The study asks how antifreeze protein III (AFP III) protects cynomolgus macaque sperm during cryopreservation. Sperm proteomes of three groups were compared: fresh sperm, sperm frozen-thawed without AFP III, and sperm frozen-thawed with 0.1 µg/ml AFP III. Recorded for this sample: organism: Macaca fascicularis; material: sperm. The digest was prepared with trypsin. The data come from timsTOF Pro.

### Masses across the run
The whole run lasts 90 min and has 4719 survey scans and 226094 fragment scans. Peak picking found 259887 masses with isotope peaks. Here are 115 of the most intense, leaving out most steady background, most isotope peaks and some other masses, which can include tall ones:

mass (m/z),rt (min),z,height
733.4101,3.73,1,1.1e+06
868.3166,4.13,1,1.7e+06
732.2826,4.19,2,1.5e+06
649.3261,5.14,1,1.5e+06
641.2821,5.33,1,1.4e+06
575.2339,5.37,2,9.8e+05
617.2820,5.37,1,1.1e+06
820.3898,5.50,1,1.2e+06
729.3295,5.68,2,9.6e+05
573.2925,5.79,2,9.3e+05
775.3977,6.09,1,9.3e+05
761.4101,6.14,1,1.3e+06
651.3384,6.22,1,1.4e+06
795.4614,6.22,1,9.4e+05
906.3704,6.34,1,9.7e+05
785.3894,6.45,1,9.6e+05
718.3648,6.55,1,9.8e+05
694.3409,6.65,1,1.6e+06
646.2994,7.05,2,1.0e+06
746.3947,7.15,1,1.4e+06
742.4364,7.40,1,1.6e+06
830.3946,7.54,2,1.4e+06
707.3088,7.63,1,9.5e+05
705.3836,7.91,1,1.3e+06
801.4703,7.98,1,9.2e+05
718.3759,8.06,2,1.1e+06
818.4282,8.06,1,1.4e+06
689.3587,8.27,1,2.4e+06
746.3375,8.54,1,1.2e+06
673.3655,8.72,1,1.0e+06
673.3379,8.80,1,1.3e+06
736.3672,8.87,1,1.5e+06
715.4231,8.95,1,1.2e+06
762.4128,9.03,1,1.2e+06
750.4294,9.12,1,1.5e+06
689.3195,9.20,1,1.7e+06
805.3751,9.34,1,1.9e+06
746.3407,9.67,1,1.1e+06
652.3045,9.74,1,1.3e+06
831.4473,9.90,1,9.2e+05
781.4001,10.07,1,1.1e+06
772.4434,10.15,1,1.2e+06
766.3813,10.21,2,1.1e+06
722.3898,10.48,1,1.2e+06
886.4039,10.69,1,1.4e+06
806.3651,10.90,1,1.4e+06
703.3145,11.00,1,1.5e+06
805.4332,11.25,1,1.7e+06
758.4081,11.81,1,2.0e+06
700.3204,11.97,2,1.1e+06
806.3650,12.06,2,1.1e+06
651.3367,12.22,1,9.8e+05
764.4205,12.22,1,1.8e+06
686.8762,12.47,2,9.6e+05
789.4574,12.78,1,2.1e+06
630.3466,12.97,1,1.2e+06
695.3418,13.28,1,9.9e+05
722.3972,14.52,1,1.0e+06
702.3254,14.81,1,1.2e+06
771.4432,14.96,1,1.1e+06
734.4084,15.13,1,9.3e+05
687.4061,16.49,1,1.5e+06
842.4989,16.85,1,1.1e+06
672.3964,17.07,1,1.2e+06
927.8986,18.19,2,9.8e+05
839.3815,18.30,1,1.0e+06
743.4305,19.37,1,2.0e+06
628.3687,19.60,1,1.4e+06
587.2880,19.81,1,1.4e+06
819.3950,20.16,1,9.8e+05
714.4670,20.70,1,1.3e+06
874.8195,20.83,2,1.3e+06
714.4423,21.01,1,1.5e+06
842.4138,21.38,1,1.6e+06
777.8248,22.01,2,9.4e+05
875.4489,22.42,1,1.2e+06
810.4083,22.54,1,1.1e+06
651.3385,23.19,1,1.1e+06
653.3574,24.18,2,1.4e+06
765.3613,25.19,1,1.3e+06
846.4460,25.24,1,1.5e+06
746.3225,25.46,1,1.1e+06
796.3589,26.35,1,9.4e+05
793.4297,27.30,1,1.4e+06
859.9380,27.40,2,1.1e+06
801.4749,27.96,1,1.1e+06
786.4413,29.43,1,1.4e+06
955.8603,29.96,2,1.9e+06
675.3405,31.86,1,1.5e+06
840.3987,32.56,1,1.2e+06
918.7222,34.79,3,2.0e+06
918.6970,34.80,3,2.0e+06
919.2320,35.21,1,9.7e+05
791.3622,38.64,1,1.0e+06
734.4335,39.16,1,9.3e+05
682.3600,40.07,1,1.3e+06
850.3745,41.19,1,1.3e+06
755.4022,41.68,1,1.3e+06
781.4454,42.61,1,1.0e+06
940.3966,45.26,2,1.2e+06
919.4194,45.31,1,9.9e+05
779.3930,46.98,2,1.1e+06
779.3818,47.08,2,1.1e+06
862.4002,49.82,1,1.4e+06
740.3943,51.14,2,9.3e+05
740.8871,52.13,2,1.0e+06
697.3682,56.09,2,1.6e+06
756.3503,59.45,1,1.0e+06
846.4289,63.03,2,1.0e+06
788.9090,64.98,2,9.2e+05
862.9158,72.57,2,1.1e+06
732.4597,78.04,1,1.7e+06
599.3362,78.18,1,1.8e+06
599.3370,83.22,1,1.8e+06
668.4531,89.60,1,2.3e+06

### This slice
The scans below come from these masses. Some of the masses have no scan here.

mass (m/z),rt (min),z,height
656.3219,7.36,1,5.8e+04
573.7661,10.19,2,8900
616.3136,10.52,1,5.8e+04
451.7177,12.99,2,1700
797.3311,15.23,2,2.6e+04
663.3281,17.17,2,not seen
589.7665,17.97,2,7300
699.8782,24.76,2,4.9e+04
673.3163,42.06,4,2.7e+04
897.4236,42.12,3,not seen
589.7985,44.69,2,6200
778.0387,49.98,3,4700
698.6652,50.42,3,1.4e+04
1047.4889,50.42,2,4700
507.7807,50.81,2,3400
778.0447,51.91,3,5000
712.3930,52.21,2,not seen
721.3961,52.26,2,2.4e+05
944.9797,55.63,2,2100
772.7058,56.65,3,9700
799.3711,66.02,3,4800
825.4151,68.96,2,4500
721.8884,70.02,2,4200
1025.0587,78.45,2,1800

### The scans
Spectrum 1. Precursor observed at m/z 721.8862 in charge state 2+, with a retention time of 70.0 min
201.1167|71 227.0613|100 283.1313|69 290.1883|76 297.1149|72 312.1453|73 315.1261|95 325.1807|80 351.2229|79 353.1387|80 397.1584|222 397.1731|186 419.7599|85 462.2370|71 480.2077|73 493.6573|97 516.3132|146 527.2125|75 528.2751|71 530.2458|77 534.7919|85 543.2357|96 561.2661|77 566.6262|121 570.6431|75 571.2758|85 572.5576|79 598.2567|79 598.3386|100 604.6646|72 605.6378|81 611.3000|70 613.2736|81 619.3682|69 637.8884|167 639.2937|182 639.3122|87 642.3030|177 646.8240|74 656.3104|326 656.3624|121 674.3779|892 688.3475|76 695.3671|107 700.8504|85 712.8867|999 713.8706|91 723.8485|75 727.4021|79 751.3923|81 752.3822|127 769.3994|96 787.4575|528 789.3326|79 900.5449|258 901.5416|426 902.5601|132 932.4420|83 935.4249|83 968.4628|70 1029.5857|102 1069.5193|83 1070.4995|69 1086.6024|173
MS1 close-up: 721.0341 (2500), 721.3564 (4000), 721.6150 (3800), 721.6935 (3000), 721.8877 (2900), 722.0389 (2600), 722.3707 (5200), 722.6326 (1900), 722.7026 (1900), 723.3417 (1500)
Suggested sequence: QN[Deamidated]LGELIGTLNAAK (confidence 90%)
Fragment annotation: y(5) 516.3132 | y(7) +GT 674.3779 | y(8) +I 787.4575 | y(9) +L 900.5449 | y(10) +E 1029.5857 | y(11) +G 1086.6024 | b(5) 543.2357 | b(6) +L 656.3104 | b(7) +I 769.3994 | y(7)-H2O 656.3624 | b(2)-NH3 227.0613 | b(4)-NH3 397.1731 | b(6)-NH3 639.2937 | b(7)-H2O 751.3923 | b(7)-NH3 752.3822 | precursor-H2O++ 712.8867

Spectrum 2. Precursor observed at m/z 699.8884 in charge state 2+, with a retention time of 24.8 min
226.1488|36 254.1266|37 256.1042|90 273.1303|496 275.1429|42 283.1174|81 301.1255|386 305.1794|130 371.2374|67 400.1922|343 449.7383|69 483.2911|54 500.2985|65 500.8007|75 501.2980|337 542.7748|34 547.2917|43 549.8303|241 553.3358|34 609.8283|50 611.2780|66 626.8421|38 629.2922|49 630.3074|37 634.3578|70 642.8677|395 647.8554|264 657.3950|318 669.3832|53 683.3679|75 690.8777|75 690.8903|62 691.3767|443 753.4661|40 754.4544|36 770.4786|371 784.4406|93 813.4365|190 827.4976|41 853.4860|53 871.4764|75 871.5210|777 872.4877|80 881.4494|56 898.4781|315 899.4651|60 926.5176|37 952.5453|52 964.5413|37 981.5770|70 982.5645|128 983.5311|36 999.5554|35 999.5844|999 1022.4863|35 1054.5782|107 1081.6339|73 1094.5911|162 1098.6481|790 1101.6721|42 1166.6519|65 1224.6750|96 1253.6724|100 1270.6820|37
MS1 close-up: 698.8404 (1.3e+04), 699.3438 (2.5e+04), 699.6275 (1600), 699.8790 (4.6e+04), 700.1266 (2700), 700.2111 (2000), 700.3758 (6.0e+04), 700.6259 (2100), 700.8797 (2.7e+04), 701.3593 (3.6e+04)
Suggested sequence: NWVQTLRPVSAK (confidence 99%)
Fragment annotation: y(3) +SAK 305.1794 | y(5) +PV 501.2980 | y(6) +R 657.3950 | y(7) +L 770.4786 | y(8) +T 871.5210 | y(9) +Q 999.5844 | y(9)++ 500.2985 | y(10) +V 1098.6481 | y(10)++ 549.8303 | y(11)++ +W 642.8677 | b(2) +NW 301.1255 | b(3) +V 400.1922 | b(5) +QT 629.2922 | b(7) +LR 898.4781 | b(7)++ 449.7383 | b(9) +PV 1094.5911 | b(11)++ +SA 626.8421 | y(5)-H2O 483.2911 | y(9)-H2O 981.5770 | y(9)-NH3 982.5645 | y(10)-NH3 1081.6339 | y(11)-NH3++ 634.3578 | b(2)-H2O 283.1174 | b(5)-H2O 611.2780 | b(7)-NH3 881.4494 | a(2) 273.1303 | precursor-H2O++ 690.8903 | precursor-NH3++ 691.3767 | internal TLR 371.2374 | y(9)++ isotope 500.8007
Likely interfering peptide: RIELETALQQAK, 2+, precursor 700.39. Ions: b(7) 813.4365 | b(8) 926.5176 | b(9) 1054.5782 | b(11) 1253.6724

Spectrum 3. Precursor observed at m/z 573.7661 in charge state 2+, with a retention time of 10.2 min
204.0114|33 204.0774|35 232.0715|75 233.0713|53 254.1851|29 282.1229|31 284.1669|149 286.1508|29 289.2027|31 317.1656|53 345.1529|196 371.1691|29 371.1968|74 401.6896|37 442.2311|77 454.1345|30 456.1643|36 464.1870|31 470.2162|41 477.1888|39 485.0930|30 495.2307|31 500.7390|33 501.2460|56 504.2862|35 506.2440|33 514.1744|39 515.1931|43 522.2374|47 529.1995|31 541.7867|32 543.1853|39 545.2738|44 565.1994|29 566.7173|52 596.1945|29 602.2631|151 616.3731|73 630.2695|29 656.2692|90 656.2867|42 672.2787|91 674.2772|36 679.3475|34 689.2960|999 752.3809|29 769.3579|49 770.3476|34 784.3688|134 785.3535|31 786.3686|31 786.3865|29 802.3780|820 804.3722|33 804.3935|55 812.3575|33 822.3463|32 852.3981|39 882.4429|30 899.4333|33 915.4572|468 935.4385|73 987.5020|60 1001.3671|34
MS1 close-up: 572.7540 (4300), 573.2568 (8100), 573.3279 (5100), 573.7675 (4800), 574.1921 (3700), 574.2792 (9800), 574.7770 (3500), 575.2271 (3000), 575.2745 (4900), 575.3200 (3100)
Suggested sequence: C[Carbamidomethyl]ALLSC[Carbamidomethyl]ASHK (confidence 99%)
Fragment annotation: y(2) +HK 284.1669 | y(3) +S 371.1968 | y(4) +A 442.2311 | y(5) +C[Carbamidomethyl] 602.2631 | y(6) +S 689.2960 | y(7) +L 802.3780 | y(7)++ 401.6896 | y(8) +L 915.4572 | b(2) +C[Carbamidomethyl]A 232.0715 | b(3) +L 345.1529 | b(5) +LS 545.2738 | y(6)-NH3 672.2787 | y(7)-H2O 784.3688 | y(7)-NH3 785.3535 | a(2) 204.0774 | a(3) 317.1656

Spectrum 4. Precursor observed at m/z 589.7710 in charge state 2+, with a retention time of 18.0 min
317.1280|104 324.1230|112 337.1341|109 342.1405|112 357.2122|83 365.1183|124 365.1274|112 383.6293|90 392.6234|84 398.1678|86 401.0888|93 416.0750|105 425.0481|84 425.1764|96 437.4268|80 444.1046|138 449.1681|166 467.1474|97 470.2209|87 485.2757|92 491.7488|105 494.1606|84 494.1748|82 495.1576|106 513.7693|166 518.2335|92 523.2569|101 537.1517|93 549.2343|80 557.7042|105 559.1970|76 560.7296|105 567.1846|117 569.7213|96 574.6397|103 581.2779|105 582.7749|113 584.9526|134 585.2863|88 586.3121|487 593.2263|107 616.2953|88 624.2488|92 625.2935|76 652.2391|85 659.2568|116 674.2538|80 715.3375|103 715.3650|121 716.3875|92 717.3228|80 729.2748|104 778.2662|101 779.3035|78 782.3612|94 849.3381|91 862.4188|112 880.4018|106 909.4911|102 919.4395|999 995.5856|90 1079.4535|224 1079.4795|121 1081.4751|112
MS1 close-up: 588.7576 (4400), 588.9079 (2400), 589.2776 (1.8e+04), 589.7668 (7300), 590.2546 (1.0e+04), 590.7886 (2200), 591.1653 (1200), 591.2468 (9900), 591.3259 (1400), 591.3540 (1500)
Suggested sequence: VC[Carbamidomethyl]GFEPDQVK (confidence 99%)
Fragment annotation: y(5) 586.3121 | y(6) +E 715.3650 | y(7) +F 862.4188 | y(8) +G 919.4395 | y(9) +C[Carbamidomethyl] 1079.4795 | b(3) +VC[Carbamidomethyl]G 317.1280 | b(5) +FE 593.2263 | y(3)-NH3 357.2122 | internal C[Carbamidomethyl]GF 365.1274

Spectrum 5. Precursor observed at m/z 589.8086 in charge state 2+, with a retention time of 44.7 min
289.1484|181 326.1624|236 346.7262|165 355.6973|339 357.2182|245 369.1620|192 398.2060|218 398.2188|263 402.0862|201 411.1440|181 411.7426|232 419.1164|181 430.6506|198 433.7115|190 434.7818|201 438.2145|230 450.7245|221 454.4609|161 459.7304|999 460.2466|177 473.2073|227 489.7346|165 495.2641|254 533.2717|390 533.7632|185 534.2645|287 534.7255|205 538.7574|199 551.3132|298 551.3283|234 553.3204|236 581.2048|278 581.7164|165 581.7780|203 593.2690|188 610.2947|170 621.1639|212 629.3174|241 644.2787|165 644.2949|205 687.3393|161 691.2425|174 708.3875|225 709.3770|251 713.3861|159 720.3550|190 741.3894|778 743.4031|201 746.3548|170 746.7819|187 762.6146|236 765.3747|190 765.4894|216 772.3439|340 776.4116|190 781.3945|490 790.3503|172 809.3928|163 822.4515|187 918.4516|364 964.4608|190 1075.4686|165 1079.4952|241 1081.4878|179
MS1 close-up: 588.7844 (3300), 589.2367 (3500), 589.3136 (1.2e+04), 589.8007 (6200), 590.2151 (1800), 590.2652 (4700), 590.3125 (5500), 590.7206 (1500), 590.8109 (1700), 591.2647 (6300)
Suggested sequence: LFHETLYQK (confidence 98%)
Fragment annotation: y(4) 551.3132 | y(6) +ET 781.3945 | y(7) +H 918.4516 | y(7)++ 459.7304 | y(8)++ +F 533.2717 | b(3) +LFH 398.2188 | b(6) +ETL 741.3894 | y(7)-H2O++ 450.7245 | b(5)-H2O 610.2947 | a(6) 713.3861

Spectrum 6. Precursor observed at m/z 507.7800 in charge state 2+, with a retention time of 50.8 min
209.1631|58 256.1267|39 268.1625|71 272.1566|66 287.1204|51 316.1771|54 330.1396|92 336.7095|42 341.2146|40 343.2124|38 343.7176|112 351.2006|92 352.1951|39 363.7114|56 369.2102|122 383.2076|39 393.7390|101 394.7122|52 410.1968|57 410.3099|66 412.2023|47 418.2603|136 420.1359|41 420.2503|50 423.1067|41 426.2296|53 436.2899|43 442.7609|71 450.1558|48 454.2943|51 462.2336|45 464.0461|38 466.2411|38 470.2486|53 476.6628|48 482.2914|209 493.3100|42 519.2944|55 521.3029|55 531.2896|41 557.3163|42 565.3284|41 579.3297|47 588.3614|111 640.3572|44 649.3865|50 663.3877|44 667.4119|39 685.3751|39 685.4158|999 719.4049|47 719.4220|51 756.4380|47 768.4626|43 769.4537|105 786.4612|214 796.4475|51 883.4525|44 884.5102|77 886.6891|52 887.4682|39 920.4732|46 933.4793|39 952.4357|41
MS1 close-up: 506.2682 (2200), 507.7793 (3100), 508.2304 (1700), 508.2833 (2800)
Suggested sequence: MPTPGLTLGK (confidence 65%)
Fragment annotation: y(4) 418.2603 | y(6) +GL 588.3614 | y(7) +P 685.4158 | y(7)++ 343.2124 | y(8) +T 786.4612 | y(8)++ 393.7390 | b(3) +MPT 330.1396 | y(7)-H2O 667.4119 | internal TPG 256.1267 | internal PGL 268.1625 | internal GLT 272.1566 | internal TPGL 369.2102 | internal PGLTL 482.2914

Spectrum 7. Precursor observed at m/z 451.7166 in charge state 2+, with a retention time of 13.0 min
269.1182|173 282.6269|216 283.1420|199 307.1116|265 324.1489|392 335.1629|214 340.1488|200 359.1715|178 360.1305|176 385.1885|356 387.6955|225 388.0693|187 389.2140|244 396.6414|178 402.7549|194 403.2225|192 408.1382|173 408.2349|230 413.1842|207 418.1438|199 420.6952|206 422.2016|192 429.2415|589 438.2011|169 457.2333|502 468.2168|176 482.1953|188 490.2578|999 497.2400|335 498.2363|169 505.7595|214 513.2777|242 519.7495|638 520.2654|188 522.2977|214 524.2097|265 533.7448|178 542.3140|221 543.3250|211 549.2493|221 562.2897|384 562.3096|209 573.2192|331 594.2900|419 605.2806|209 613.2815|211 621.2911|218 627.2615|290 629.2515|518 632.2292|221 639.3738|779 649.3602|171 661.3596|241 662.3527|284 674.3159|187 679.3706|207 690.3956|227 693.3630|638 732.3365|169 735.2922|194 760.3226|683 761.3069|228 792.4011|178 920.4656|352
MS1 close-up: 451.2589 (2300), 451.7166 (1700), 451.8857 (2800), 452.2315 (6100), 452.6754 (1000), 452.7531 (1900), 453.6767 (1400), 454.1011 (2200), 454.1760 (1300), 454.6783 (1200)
Suggested sequence: GIE[Dehydrated]MSEVR (confidence 40%)
Fragment annotation: y(3) +EVR 403.2225 | y(4) +S 490.2578 | y(5) +M 621.2911 | y(6) +E[Dehydrated] 732.3365 | b(4) 413.1842 | b(6) +SE 629.2515 | b(5)-H2O 482.1953 | a(4) 385.1885

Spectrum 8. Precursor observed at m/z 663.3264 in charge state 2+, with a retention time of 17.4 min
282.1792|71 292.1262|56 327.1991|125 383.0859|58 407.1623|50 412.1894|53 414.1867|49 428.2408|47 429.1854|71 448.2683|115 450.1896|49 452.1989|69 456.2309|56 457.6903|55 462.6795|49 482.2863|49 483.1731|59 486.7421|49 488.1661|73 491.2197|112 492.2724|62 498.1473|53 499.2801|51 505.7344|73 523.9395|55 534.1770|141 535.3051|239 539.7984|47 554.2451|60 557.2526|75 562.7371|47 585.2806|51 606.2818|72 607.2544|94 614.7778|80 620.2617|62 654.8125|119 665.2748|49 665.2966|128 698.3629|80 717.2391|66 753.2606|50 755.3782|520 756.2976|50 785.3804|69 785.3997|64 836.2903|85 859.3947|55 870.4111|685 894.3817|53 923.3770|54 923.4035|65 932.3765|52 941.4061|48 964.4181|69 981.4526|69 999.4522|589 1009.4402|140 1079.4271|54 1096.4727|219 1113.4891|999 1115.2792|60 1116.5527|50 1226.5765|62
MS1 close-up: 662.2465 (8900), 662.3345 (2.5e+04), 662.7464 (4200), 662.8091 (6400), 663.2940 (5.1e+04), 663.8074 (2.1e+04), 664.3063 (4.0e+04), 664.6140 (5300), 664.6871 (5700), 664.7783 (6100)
Suggested sequence: VLNEDGYSSTIK (confidence 99%)
Fragment annotation: y(4) 448.2683 | y(5) +S 535.3051 | y(6) +Y 698.3629 | y(7) +G 755.3782 | y(8) +D 870.4111 | y(9) +E 999.4522 | y(10) +N 1113.4891 | y(10)++ 557.2526 | y(11) +L 1226.5765 | b(3) +VLN 327.1991 | y(9)-H2O 981.4526 | y(9)-H2O++ 491.2197 | y(10)-NH3 1096.4727 | b(5)-NH3 554.2451 | precursor-NH3++ 654.8125

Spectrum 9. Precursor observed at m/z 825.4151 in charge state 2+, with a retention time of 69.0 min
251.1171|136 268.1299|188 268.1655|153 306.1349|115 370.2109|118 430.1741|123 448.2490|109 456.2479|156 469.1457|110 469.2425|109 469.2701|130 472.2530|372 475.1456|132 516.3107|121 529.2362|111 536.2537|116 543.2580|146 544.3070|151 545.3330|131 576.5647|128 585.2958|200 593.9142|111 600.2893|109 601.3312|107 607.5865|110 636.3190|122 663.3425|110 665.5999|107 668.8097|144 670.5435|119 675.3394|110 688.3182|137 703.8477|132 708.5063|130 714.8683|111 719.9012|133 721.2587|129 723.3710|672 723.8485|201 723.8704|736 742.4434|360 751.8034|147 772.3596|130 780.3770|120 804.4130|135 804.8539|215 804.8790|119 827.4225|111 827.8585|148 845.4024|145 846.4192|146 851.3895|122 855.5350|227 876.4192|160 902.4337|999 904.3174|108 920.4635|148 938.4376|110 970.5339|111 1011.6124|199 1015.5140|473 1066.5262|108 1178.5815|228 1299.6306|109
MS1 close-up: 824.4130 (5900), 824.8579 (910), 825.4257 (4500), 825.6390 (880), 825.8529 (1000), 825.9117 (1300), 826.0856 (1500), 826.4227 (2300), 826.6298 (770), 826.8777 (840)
Suggested sequence: GFPGIYIGPYFYQK (confidence 90%)
Fragment annotation: y(4) 585.2958 | y(6) +PY 845.4024 | y(7) +G 902.4337 | y(8) +I 1015.5140 | y(9) +Y 1178.5815 | y(12)++ +PGI 723.3710 | b(5) 472.2530 | y(12)-NH3++ 714.8683 | internal PGI 268.1655 | internal PGIYI 544.3070 | internal PGIYIG 601.3312 | y(12)++ isotope 723.8704

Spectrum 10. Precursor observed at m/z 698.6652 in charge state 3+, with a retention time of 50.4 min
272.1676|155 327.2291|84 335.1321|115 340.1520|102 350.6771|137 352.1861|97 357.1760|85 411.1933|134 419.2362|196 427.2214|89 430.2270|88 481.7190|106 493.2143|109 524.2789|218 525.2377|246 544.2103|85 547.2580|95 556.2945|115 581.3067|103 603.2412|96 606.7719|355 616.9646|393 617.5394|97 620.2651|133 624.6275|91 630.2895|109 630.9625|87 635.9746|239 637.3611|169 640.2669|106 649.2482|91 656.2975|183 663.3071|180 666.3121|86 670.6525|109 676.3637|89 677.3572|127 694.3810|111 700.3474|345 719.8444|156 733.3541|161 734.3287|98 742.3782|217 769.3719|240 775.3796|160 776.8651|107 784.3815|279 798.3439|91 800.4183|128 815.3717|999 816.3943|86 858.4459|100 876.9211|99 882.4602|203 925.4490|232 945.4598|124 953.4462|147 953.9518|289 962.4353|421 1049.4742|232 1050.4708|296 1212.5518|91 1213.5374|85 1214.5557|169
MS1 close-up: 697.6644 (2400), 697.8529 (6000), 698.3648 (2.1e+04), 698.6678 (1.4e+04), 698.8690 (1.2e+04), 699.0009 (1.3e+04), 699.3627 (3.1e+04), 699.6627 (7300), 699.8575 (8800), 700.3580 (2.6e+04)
Suggested sequence: STGPGQQLIYSFN[Deamidated]GSHFPR (confidence 99%)
Fragment annotation: y(2) +PR 272.1676 | y(3) +F 419.2362 | y(4) +H 556.2945 | y(6) +GS 700.3474 | y(6)++ 350.6771 | y(7) +N[Deamidated] 815.3717 | y(8) +F 962.4353 | y(8)++ 481.7190 | y(9) +S 1049.4742 | y(9)++ 525.2377 | y(10) +Y 1212.5518 | y(10)++ 606.7719 | y(11)++ +I 663.3071 | y(12)++ +L 719.8444 | y(16)+++ 616.9646 | y(17)++ +G 953.4462 | y(17)+++ 635.9746 | b(7) 656.2975 | b(8) +L 769.3719 | b(9) +I 882.4602 | y(7)-NH3 798.3439 | y(13)-NH3++ 775.3796 | internal PGQQ 411.1933 | internal PGQQL 524.2789 | internal PGQQLI 637.3611 | y(17)++ isotope 953.9518 | y(9) isotope 1050.4708

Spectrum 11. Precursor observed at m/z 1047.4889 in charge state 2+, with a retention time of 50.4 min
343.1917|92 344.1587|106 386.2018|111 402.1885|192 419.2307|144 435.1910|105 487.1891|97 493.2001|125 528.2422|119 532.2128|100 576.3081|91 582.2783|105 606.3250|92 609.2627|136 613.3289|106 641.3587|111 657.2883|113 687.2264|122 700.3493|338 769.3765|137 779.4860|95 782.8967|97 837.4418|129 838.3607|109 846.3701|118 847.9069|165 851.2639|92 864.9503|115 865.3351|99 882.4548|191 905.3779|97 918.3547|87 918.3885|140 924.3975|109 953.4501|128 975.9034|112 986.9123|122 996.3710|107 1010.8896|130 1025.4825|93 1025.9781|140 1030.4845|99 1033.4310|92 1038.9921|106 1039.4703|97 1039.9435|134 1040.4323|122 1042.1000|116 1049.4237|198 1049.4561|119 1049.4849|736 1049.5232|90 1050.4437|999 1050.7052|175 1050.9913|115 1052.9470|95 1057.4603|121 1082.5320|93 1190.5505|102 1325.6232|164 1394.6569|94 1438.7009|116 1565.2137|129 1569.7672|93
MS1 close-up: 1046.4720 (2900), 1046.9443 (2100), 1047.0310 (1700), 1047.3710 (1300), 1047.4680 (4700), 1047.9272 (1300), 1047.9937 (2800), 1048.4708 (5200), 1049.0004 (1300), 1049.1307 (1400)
Same neutral mass as scan 10, at another charge and at about the same time. Shared peaks include that scan's b(8), b(9), y(3), y(6), y(9) and y(17)++.
Suggested sequence: STGPGQQLIYSFN[Deamidated]GSHFPR (confidence 85%)
Fragment annotation: y(3) +FPR 419.2307 | y(6) +GSH 700.3493 | y(9) +SFN[Deamidated] 1049.4849 | y(11) +IY 1325.6232 | y(12) +L 1438.7009 | y(14)++ +QQ 847.9069 | y(17)++ +GPG 953.4501 | b(6) 528.2422 | b(8) +QL 769.3765 | b(9) +I 882.4548 | b(13) 1394.6569 | precursor-NH3++ 1038.9921

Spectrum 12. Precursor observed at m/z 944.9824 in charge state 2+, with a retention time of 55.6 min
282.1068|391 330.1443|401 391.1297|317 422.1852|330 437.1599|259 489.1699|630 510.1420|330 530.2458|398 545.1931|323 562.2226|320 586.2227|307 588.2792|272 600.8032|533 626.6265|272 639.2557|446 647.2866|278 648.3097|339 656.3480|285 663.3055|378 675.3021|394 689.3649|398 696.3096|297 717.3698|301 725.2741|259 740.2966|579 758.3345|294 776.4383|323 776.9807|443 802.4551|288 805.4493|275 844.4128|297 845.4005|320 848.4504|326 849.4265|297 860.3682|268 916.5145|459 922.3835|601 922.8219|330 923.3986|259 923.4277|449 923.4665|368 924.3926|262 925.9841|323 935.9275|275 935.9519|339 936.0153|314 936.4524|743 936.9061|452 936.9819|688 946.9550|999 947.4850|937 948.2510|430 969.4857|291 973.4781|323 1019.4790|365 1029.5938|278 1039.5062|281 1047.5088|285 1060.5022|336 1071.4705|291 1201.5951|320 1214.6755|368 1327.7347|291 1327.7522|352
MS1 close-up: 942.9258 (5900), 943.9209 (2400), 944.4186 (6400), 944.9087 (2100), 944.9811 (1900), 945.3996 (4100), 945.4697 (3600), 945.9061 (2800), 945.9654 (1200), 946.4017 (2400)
Suggested sequence: TC[Carbamidomethyl]EK[Carbamyl]LGQLNIDISNIK (confidence 40%)
Fragment annotation: y(7) 802.4551 | y(8) +N 916.5145 | y(9) +L 1029.5938 | y(11) +GQ 1214.6755 | y(12) +L 1327.7522 | b(3) +TC[Carbamidomethyl]E 391.1297 | b(4) +K[Carbamyl] 562.2226 | b(5) +L 675.3021 | b(8) +GQL 973.4781 | b(10)++ +NI 600.8032 | y(14)-H2O++ 805.4493 | b(4)-NH3 545.1931

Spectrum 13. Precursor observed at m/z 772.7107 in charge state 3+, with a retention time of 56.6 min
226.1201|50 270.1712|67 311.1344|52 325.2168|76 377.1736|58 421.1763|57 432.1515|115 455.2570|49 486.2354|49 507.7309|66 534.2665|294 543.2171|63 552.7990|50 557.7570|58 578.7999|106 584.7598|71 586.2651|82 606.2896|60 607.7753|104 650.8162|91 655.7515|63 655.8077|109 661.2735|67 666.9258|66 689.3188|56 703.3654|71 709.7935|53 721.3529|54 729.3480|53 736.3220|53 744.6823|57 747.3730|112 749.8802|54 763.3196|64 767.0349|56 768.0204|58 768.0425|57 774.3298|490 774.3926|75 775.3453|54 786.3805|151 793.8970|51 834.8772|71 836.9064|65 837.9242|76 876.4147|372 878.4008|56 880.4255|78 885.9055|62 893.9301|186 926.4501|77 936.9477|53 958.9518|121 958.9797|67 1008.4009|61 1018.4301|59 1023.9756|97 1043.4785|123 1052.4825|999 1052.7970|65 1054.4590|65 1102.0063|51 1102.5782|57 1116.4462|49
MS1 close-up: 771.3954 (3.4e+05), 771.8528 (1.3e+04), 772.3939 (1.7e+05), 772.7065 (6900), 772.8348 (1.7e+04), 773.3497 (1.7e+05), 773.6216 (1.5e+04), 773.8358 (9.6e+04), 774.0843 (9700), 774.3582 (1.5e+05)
Suggested sequence: LVGMENSSSHATLIENVLMDR (confidence 99%)
Fragment annotation: y(3) +MDR 421.1763 | y(4) +L 534.2665 | y(6) +NV 747.3730 | y(7) +E 876.4147 | y(9) +LI 1102.5782 | y(13)++ 749.8802 | y(15)++ +SS 836.9064 | y(16)++ +N 893.9301 | y(18)++ +ME 1023.9756 | y(19)++ +G 1052.4825 | y(20)++ +V 1102.0063 | b(12)++ 607.7753 | y(19)-H2O++ 1043.4785 | b(13)-NH3++ 655.8077 | precursor-NH3+++ 767.0349 | internal GMEN 432.1515

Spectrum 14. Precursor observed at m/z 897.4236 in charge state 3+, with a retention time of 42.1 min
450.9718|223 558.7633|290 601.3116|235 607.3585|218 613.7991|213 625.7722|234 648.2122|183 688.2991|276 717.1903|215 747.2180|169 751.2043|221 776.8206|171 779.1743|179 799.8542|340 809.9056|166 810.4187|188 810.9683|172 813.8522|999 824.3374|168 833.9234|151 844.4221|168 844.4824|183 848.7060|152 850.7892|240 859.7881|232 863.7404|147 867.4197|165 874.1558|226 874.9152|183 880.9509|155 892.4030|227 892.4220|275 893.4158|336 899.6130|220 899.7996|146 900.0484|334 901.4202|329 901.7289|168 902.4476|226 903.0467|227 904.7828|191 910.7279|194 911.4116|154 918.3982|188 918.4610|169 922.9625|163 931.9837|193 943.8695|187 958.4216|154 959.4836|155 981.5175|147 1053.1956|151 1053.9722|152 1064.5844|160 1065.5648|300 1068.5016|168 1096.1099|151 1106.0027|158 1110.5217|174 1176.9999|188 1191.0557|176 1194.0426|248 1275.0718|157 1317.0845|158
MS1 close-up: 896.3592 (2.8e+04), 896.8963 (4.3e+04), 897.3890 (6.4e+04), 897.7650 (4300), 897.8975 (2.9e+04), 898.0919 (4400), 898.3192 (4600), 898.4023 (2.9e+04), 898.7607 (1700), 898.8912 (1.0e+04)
Suggested sequence: C[Carbamidomethyl]PFPSRPDN[Deamidated]GFVNHPANPVLYYK (confidence 25%)
Fragment annotation: y(9) 1064.5844 | y(10)++ +H 601.3116 | y(14)++ 809.9056 | y(15)++ +N[Deamidated] 867.4197 | b(12)++ 688.2991 | b(14)++ +NH 813.8522 | b(21)++ 1191.0557

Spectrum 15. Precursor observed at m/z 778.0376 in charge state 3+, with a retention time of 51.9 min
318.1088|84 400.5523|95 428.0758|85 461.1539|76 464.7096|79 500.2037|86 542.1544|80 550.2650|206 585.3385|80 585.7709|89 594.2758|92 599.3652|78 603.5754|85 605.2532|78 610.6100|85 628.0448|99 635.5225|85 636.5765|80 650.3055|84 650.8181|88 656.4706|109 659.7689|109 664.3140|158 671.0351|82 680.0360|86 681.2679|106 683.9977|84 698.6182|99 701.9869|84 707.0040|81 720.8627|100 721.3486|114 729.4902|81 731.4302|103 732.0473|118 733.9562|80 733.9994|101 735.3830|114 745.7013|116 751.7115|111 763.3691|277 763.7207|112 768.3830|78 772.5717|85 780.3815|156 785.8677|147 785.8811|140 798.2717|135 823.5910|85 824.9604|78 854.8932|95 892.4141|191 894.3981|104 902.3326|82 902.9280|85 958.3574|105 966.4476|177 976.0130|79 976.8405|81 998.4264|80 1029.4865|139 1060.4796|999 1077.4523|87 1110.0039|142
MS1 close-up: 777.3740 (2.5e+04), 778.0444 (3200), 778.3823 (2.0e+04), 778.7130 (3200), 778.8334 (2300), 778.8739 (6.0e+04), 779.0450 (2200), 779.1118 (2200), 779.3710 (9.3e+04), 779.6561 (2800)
Relative to scan 13, the neutral mass is about 15.98 Da heavier. Moved by the same mass, divided by the ion's charge: scan 13's y(6) to 763.3691, y(7) to 892.4141, y(19)++ to 1060.4796, y(20)++ to 1110.0039.
Suggested sequence: LVGMENSSSHATLIENVLM[Oxidation]DR (confidence 90%)
Fragment annotation: y(4) 550.2650 | y(6) +NV 763.3691 | y(7) +E 892.4141 | y(17)++ 966.4476 | y(19)++ +GM 1060.4796 | y(20)++ +V 1110.0039 | b(13)++ 664.3140 | b(14)++ +I 720.8627 | internal GME 318.1088

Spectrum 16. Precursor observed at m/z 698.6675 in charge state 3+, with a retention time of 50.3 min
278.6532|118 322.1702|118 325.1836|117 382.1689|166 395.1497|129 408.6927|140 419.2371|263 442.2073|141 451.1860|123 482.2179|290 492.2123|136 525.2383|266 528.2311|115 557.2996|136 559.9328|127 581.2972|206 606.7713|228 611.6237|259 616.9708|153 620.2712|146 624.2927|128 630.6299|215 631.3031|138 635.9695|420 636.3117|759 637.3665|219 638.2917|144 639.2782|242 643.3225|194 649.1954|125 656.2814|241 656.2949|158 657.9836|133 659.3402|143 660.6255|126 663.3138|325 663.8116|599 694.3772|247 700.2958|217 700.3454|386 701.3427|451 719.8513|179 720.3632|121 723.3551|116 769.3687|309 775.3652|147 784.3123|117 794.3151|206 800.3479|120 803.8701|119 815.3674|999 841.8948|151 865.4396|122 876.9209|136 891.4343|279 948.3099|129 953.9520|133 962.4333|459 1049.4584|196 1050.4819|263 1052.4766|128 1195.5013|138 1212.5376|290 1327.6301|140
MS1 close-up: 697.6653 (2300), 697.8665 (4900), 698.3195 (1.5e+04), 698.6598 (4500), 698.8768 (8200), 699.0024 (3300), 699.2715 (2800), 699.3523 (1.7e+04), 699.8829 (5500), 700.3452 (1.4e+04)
The same precursor as scan 10 and at about the same time. Recurring here: that scan's y(9), y(9)++, y(10), y(10)++, y(11)++, y(12)++, y(16)+++ and y(17)+++.
Suggested sequence: STGPGQQLIYSFN[Deamidated]GSHFPR (confidence 99%)
Fragment annotation: y(3) +FPR 419.2371 | y(4)++ +H 278.6532 | y(5) +S 643.3225 | y(5)++ 322.1702 | y(6) +G 700.3454 | y(7) +N[Deamidated] 815.3674 | y(8) +F 962.4333 | y(9) +S 1049.4584 | y(9)++ 525.2383 | y(10) +Y 1212.5376 | y(10)++ 606.7713 | y(11)++ +I 663.3138 | y(12)++ +L 719.8513 | y(16)+++ 616.9708 | y(17)+++ +G 635.9695 | b(6) 528.2311 | b(7) +Q 656.2949 | b(8) +L 769.3687 | y(10)-NH3 1195.5013 | y(13)-NH3++ 775.3652 | b(5)-H2O 382.1689 | b(7)-H2O 638.2917 | b(7)-NH3 639.2782 | b(9)-NH3 865.4396

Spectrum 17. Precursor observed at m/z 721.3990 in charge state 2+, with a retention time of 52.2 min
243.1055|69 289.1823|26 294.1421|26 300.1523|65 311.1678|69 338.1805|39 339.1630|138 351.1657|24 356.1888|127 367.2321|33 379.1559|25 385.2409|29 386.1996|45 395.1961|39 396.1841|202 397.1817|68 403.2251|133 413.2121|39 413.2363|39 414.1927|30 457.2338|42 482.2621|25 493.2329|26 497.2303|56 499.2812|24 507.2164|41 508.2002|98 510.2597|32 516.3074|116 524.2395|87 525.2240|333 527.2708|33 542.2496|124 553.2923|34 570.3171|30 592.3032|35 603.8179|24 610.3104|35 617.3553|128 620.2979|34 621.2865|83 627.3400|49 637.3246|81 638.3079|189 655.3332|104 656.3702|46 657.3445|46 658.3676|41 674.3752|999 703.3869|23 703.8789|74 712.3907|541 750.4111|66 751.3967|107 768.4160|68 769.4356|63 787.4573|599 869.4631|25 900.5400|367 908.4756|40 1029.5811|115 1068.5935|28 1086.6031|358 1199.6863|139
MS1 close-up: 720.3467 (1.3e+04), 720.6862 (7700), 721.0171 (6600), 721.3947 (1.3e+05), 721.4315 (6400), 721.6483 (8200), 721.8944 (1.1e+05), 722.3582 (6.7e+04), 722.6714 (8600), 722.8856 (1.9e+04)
Relative to scan 1, the neutral mass is about 0.97 Da lighter. The peaks in common include scan 1's y(5), y(7), y(8), y(9), y(10) and y(11). Shifted by that mass: scan 1's b(5) to 542.2496, b(6) to 655.3332, b(7) to 768.4160.
Suggested sequence: QNLGELIGTLNAAK (confidence 99%)
Fragment annotation: y(3) +AAK 289.1823 | y(4) +N 403.2251 | y(5) +L 516.3074 | y(6) +T 617.3553 | y(7) +G 674.3752 | y(8) +I 787.4573 | y(9) +L 900.5400 | y(10) +E 1029.5811 | y(11) +G 1086.6031 | y(12) +L 1199.6863 | b(2) +QN 243.1055 | b(3) +L 356.1888 | b(4) +G 413.2121 | b(5) +E 542.2496 | b(6) +L 655.3332 | b(7) +I 768.4160 | y(4)-NH3 386.1996 | y(5)-NH3 499.2812 | y(7)-H2O 656.3702 | y(7)-NH3 657.3445 | y(11)-H2O 1068.5935 | b(3)-H2O 338.1805 | b(3)-NH3 339.1630 | b(4)-H2O 395.1961 | b(4)-NH3 396.1841 | b(5)-H2O 524.2395 | b(5)-NH3 525.2240 | b(6)-H2O 637.3246 | b(6)-NH3 638.3079 | b(7)-H2O 750.4111 | b(7)-NH3 751.3967 | b(9)-H2O 908.4756 | a(6) 627.3400 | precursor-H2O++ 712.3907 | internal LGE 300.1523 | internal LIGT 385.2409 | internal LGEL 413.2363 | internal NLGE 414.1927

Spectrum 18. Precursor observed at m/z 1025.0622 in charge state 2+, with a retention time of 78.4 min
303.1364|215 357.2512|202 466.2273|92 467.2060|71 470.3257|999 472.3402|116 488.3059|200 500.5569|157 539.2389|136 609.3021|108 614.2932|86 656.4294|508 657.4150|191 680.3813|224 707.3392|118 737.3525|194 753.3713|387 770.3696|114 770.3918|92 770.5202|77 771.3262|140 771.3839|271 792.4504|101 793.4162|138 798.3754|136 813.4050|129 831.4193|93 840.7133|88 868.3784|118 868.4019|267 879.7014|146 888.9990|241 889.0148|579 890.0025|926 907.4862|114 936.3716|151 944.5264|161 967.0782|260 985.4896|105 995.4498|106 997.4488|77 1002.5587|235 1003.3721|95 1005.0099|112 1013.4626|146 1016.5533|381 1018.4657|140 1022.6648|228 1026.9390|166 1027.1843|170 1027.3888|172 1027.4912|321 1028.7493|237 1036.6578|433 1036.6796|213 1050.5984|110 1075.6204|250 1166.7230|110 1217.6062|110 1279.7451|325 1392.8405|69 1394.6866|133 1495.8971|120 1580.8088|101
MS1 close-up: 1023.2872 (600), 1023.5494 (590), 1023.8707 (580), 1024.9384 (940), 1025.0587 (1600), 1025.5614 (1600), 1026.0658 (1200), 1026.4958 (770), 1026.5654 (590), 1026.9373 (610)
Suggested sequence: GSQPWTLDQPLGISVLPLK (confidence 90%)
Fragment annotation: y(3) +PLK 357.2512 | y(4) +L 470.3257 | y(6) +SV 656.4294 | y(10) 1036.6796 | y(12) +DQ 1279.7451 | y(13) +L 1392.8405 | y(16)++ +PWT 889.0148 | b(7) 770.3918 | b(9) +DQ 1013.4626 | y(17)-NH3++ 944.5264 | b(7)-NH3 753.3713 | b(8)-NH3 868.3784 | b(9)-H2O 995.4498 | precursor-NH3++ 1016.5533

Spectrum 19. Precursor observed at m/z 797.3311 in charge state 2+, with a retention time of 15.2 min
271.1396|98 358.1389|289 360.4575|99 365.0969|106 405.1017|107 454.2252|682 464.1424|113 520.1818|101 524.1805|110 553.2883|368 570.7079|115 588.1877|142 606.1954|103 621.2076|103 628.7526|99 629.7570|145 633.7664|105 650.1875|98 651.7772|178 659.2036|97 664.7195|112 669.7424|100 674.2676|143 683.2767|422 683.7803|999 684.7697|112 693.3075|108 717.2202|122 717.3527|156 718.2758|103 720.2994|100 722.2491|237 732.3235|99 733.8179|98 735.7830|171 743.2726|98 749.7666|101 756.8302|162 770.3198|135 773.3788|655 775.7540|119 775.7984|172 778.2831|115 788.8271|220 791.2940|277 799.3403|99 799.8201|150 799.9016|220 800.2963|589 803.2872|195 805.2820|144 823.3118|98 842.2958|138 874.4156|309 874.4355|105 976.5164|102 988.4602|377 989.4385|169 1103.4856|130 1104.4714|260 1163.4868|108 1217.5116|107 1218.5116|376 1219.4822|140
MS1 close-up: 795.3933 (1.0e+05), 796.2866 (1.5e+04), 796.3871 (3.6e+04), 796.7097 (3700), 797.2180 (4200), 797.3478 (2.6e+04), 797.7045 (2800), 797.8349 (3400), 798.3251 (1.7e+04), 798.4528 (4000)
Suggested sequence: EEMTDNTGYVSGYK (confidence 90%)
Fragment annotation: y(4) 454.2252 | y(5) +V 553.2883 | y(7) +GY 773.3788 | y(8) +T 874.4355 | y(9) +N 988.4602 | y(10) +D 1103.4856 | b(5) 606.1954 | b(5)-H2O 588.1877 | b(7)-H2O 803.2872 | precursor-NH3++ 788.8271

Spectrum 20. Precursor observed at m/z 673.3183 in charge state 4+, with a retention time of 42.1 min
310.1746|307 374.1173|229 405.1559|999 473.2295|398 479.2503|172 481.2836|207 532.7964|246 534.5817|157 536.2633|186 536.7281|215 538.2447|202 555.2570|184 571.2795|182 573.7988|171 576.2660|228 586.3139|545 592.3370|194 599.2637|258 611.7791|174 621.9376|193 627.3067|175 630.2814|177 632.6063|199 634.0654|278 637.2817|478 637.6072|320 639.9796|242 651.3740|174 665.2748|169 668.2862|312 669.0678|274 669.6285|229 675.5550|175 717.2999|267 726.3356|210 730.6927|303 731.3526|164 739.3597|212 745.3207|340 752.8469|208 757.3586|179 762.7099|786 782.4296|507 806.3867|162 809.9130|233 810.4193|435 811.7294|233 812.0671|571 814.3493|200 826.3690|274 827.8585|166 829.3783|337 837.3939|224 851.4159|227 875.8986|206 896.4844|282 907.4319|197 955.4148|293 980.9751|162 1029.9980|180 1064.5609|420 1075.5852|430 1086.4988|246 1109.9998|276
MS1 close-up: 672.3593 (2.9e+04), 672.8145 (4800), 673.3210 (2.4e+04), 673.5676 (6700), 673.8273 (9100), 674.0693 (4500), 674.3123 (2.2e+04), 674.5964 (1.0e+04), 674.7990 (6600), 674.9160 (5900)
Suggested sequence: C[Carbamidomethyl]PFPSRPDN[Deamidated]GFVNHPANPVLYYK (confidence 35%)
Fragment annotation: y(2) +YK 310.1746 | y(3) +Y 473.2295 | y(4) +L 586.3139 | y(6) +PV 782.4296 | y(7) +N 896.4844 | y(9) +PA 1064.5609 | y(9)++ 532.7964 | y(14)++ 809.9130 | y(20)+++ 762.7099 | y(21)+++ +F 811.7294 | b(3) +C[Carbamidomethyl]PF 405.1559 | b(9)++ 536.7281 | b(13)++ 745.3207 | y(19)-NH3++ 1086.4988 | precursor-NH3++++ 669.0678 | internal PANPVL 592.3370 | y(14)++ isotope 810.4193 | y(21)+++ isotope 812.0671

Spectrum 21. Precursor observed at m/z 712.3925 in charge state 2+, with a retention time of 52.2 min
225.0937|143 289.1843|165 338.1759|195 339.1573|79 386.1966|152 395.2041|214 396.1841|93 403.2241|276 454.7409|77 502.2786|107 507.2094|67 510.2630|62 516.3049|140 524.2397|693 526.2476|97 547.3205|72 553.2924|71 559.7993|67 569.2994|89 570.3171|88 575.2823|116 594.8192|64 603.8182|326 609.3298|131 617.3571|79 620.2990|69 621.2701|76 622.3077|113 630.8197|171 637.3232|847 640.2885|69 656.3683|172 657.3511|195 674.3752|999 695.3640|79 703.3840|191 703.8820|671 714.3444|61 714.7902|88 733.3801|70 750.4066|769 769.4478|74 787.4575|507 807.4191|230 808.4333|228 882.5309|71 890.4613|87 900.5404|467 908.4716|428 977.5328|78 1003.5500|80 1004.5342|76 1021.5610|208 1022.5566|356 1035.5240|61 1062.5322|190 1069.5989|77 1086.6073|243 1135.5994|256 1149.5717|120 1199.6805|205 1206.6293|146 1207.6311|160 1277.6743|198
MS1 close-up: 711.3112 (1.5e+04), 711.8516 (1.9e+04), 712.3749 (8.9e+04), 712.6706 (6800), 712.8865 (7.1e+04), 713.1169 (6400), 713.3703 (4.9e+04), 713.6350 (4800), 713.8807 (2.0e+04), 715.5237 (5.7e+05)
Suggested sequence: none found

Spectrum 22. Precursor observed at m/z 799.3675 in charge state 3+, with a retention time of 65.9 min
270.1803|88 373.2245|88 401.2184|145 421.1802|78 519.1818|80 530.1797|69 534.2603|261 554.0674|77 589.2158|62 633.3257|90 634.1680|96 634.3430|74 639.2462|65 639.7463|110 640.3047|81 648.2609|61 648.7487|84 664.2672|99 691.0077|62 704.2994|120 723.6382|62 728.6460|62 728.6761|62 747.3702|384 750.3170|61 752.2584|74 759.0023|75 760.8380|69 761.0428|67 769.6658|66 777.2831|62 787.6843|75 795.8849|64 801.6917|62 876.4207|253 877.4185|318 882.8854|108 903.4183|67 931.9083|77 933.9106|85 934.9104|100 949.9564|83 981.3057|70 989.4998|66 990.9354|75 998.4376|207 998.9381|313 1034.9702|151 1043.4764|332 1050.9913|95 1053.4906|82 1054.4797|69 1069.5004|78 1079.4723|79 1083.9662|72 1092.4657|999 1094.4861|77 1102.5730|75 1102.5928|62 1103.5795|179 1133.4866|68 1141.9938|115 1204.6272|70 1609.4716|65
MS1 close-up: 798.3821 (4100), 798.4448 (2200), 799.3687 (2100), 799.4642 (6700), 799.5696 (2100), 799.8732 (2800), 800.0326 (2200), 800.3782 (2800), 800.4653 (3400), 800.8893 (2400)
Suggested sequence: LVGMENSSS[Phospho]HATLIENVLMDR (confidence 35%) / LVGMENSS[Phospho]SHATLIENVLMDR (confidence 25%) / LVGMENS[Phospho]SSHATLIENVLMDR (confidence 20%) / LVGMENSSSHAT[Phospho]LIENVLMDR (confidence 20%)
Fragment annotation under the best match: y(3) +MDR 421.1802 | y(4) +L 534.2603 | y(5) +V 633.3257 | y(6) +N 747.3702 | y(7) +E 876.4207 | y(8) +I 989.4998 | y(9) +L 1102.5928 | y(16)++ 933.9106 | y(17)++ +E 998.4376 | y(19)++ +GM 1092.4657 | y(19)+++ 728.6460 | y(20)++ +V 1141.9938 | b(3) +LVG 270.1803 | b(4) +M 401.2184 | b(13)++ 704.2994 | b(14)++ +I 760.8380 | b(17)++ +ENV 931.9083 | y(19)-H3PO4++ 1043.4764 | y(19)-NH3++ 1083.9662 | y(20)-NH3++ 1133.4866 | b(12)-NH3++ 639.2462 | a(4) 373.2245 | y(17)++ isotope 998.9381

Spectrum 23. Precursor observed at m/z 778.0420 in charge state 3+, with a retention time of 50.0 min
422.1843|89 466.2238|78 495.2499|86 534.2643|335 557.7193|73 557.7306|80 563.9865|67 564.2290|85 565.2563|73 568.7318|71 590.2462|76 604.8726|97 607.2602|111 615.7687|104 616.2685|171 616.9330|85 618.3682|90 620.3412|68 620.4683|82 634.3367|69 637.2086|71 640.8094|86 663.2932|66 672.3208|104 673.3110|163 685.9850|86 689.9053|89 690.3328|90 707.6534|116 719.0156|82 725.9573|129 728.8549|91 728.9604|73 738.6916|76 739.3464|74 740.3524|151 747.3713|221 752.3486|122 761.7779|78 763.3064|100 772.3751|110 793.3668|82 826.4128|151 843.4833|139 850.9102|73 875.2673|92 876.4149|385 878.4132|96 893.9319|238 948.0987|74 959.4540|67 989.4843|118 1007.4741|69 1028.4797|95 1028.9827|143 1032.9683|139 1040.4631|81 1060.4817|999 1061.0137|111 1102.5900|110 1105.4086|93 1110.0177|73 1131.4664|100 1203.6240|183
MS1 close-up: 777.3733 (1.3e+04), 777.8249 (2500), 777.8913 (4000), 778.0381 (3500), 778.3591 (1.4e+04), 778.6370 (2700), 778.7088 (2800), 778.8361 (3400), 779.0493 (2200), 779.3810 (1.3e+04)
Against scan 13, the neutral mass is about 15.99 Da heavier. The peaks in common include that scan's y(4), y(6), y(7), y(9) and y(16)++. Moved by the same mass, divided by the ion's charge: that scan's b(12)++ to 615.7687, y(19)++ to 1060.4817, y(20)++ to 1110.0177.
Suggested sequence: LVGM[Oxidation]ENSSSHATLIENVLMDR (confidence 90%)
Fragment annotation: y(4) 534.2643 | y(6) +NV 747.3713 | y(7) +E 876.4149 | y(8) +I 989.4843 | y(8)++ 495.2499 | y(9) +L 1102.5900 | y(10) +T 1203.6240 | y(16)++ 893.9319 | y(19)++ +GM[Oxidation]E 1060.4817 | y(20)++ +V 1110.0177 | b(11)++ 565.2563 | b(12)++ +T 615.7687 | b(13)++ +L 672.3208 | b(14)++ +I 728.8549 | b(15)++ +E 793.3668 | y(19)-CH4SO++ 1028.4797 | b(12)-NH3++ 607.2602 | b(13)-H2O++ 663.2932 | precursor-NH3+++ 772.3751 | y(19)-CH4SO++ isotope 1028.9827

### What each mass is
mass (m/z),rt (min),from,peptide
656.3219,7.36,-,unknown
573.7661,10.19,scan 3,C[Carbamidomethyl]ALLSC[Carbamidomethyl]ASHK
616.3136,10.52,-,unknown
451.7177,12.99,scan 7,GIE[Dehydrated]MSEVR (only a guess)
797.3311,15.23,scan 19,EEMTDNTGYVSGYK
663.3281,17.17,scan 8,VLNEDGYSSTIK
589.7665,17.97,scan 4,VC[Carbamidomethyl]GFEPDQVK
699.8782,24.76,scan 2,NWVQTLRPVSAK
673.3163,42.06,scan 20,C[Carbamidomethyl]PFPSRPDN[Deamidated]GFVNHPANPVLYYK (only a guess)
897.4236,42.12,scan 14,C[Carbamidomethyl]PFPSRPDN[Deamidated]GFVNHPANPVLYYK (only a guess)
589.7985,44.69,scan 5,LFHETLYQK
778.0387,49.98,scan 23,LVGM[Oxidation]ENSSSHATLIENVLMDR
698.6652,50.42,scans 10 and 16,STGPGQQLIYSFN[Deamidated]GSHFPR
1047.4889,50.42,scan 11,STGPGQQLIYSFN[Deamidated]GSHFPR
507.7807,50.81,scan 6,MPTPGLTLGK (uncertain)
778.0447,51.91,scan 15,LVGMENSSSHATLIENVLM[Oxidation]DR
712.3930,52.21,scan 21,unknown
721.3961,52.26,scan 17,QNLGELIGTLNAAK
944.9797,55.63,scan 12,TC[Carbamidomethyl]EK[Carbamyl]LGQLNIDISNIK (only a guess)
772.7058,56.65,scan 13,LVGMENSSSHATLIENVLMDR
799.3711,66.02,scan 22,LVGMENSSS[Phospho]HATLIENVLMDR (site uncertain)
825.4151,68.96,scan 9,GFPGIYIGPYFYQK
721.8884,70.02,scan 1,QN[Deamidated]LGELIGTLNAAK
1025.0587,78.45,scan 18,GSQPWTLDQPLGISVLPLK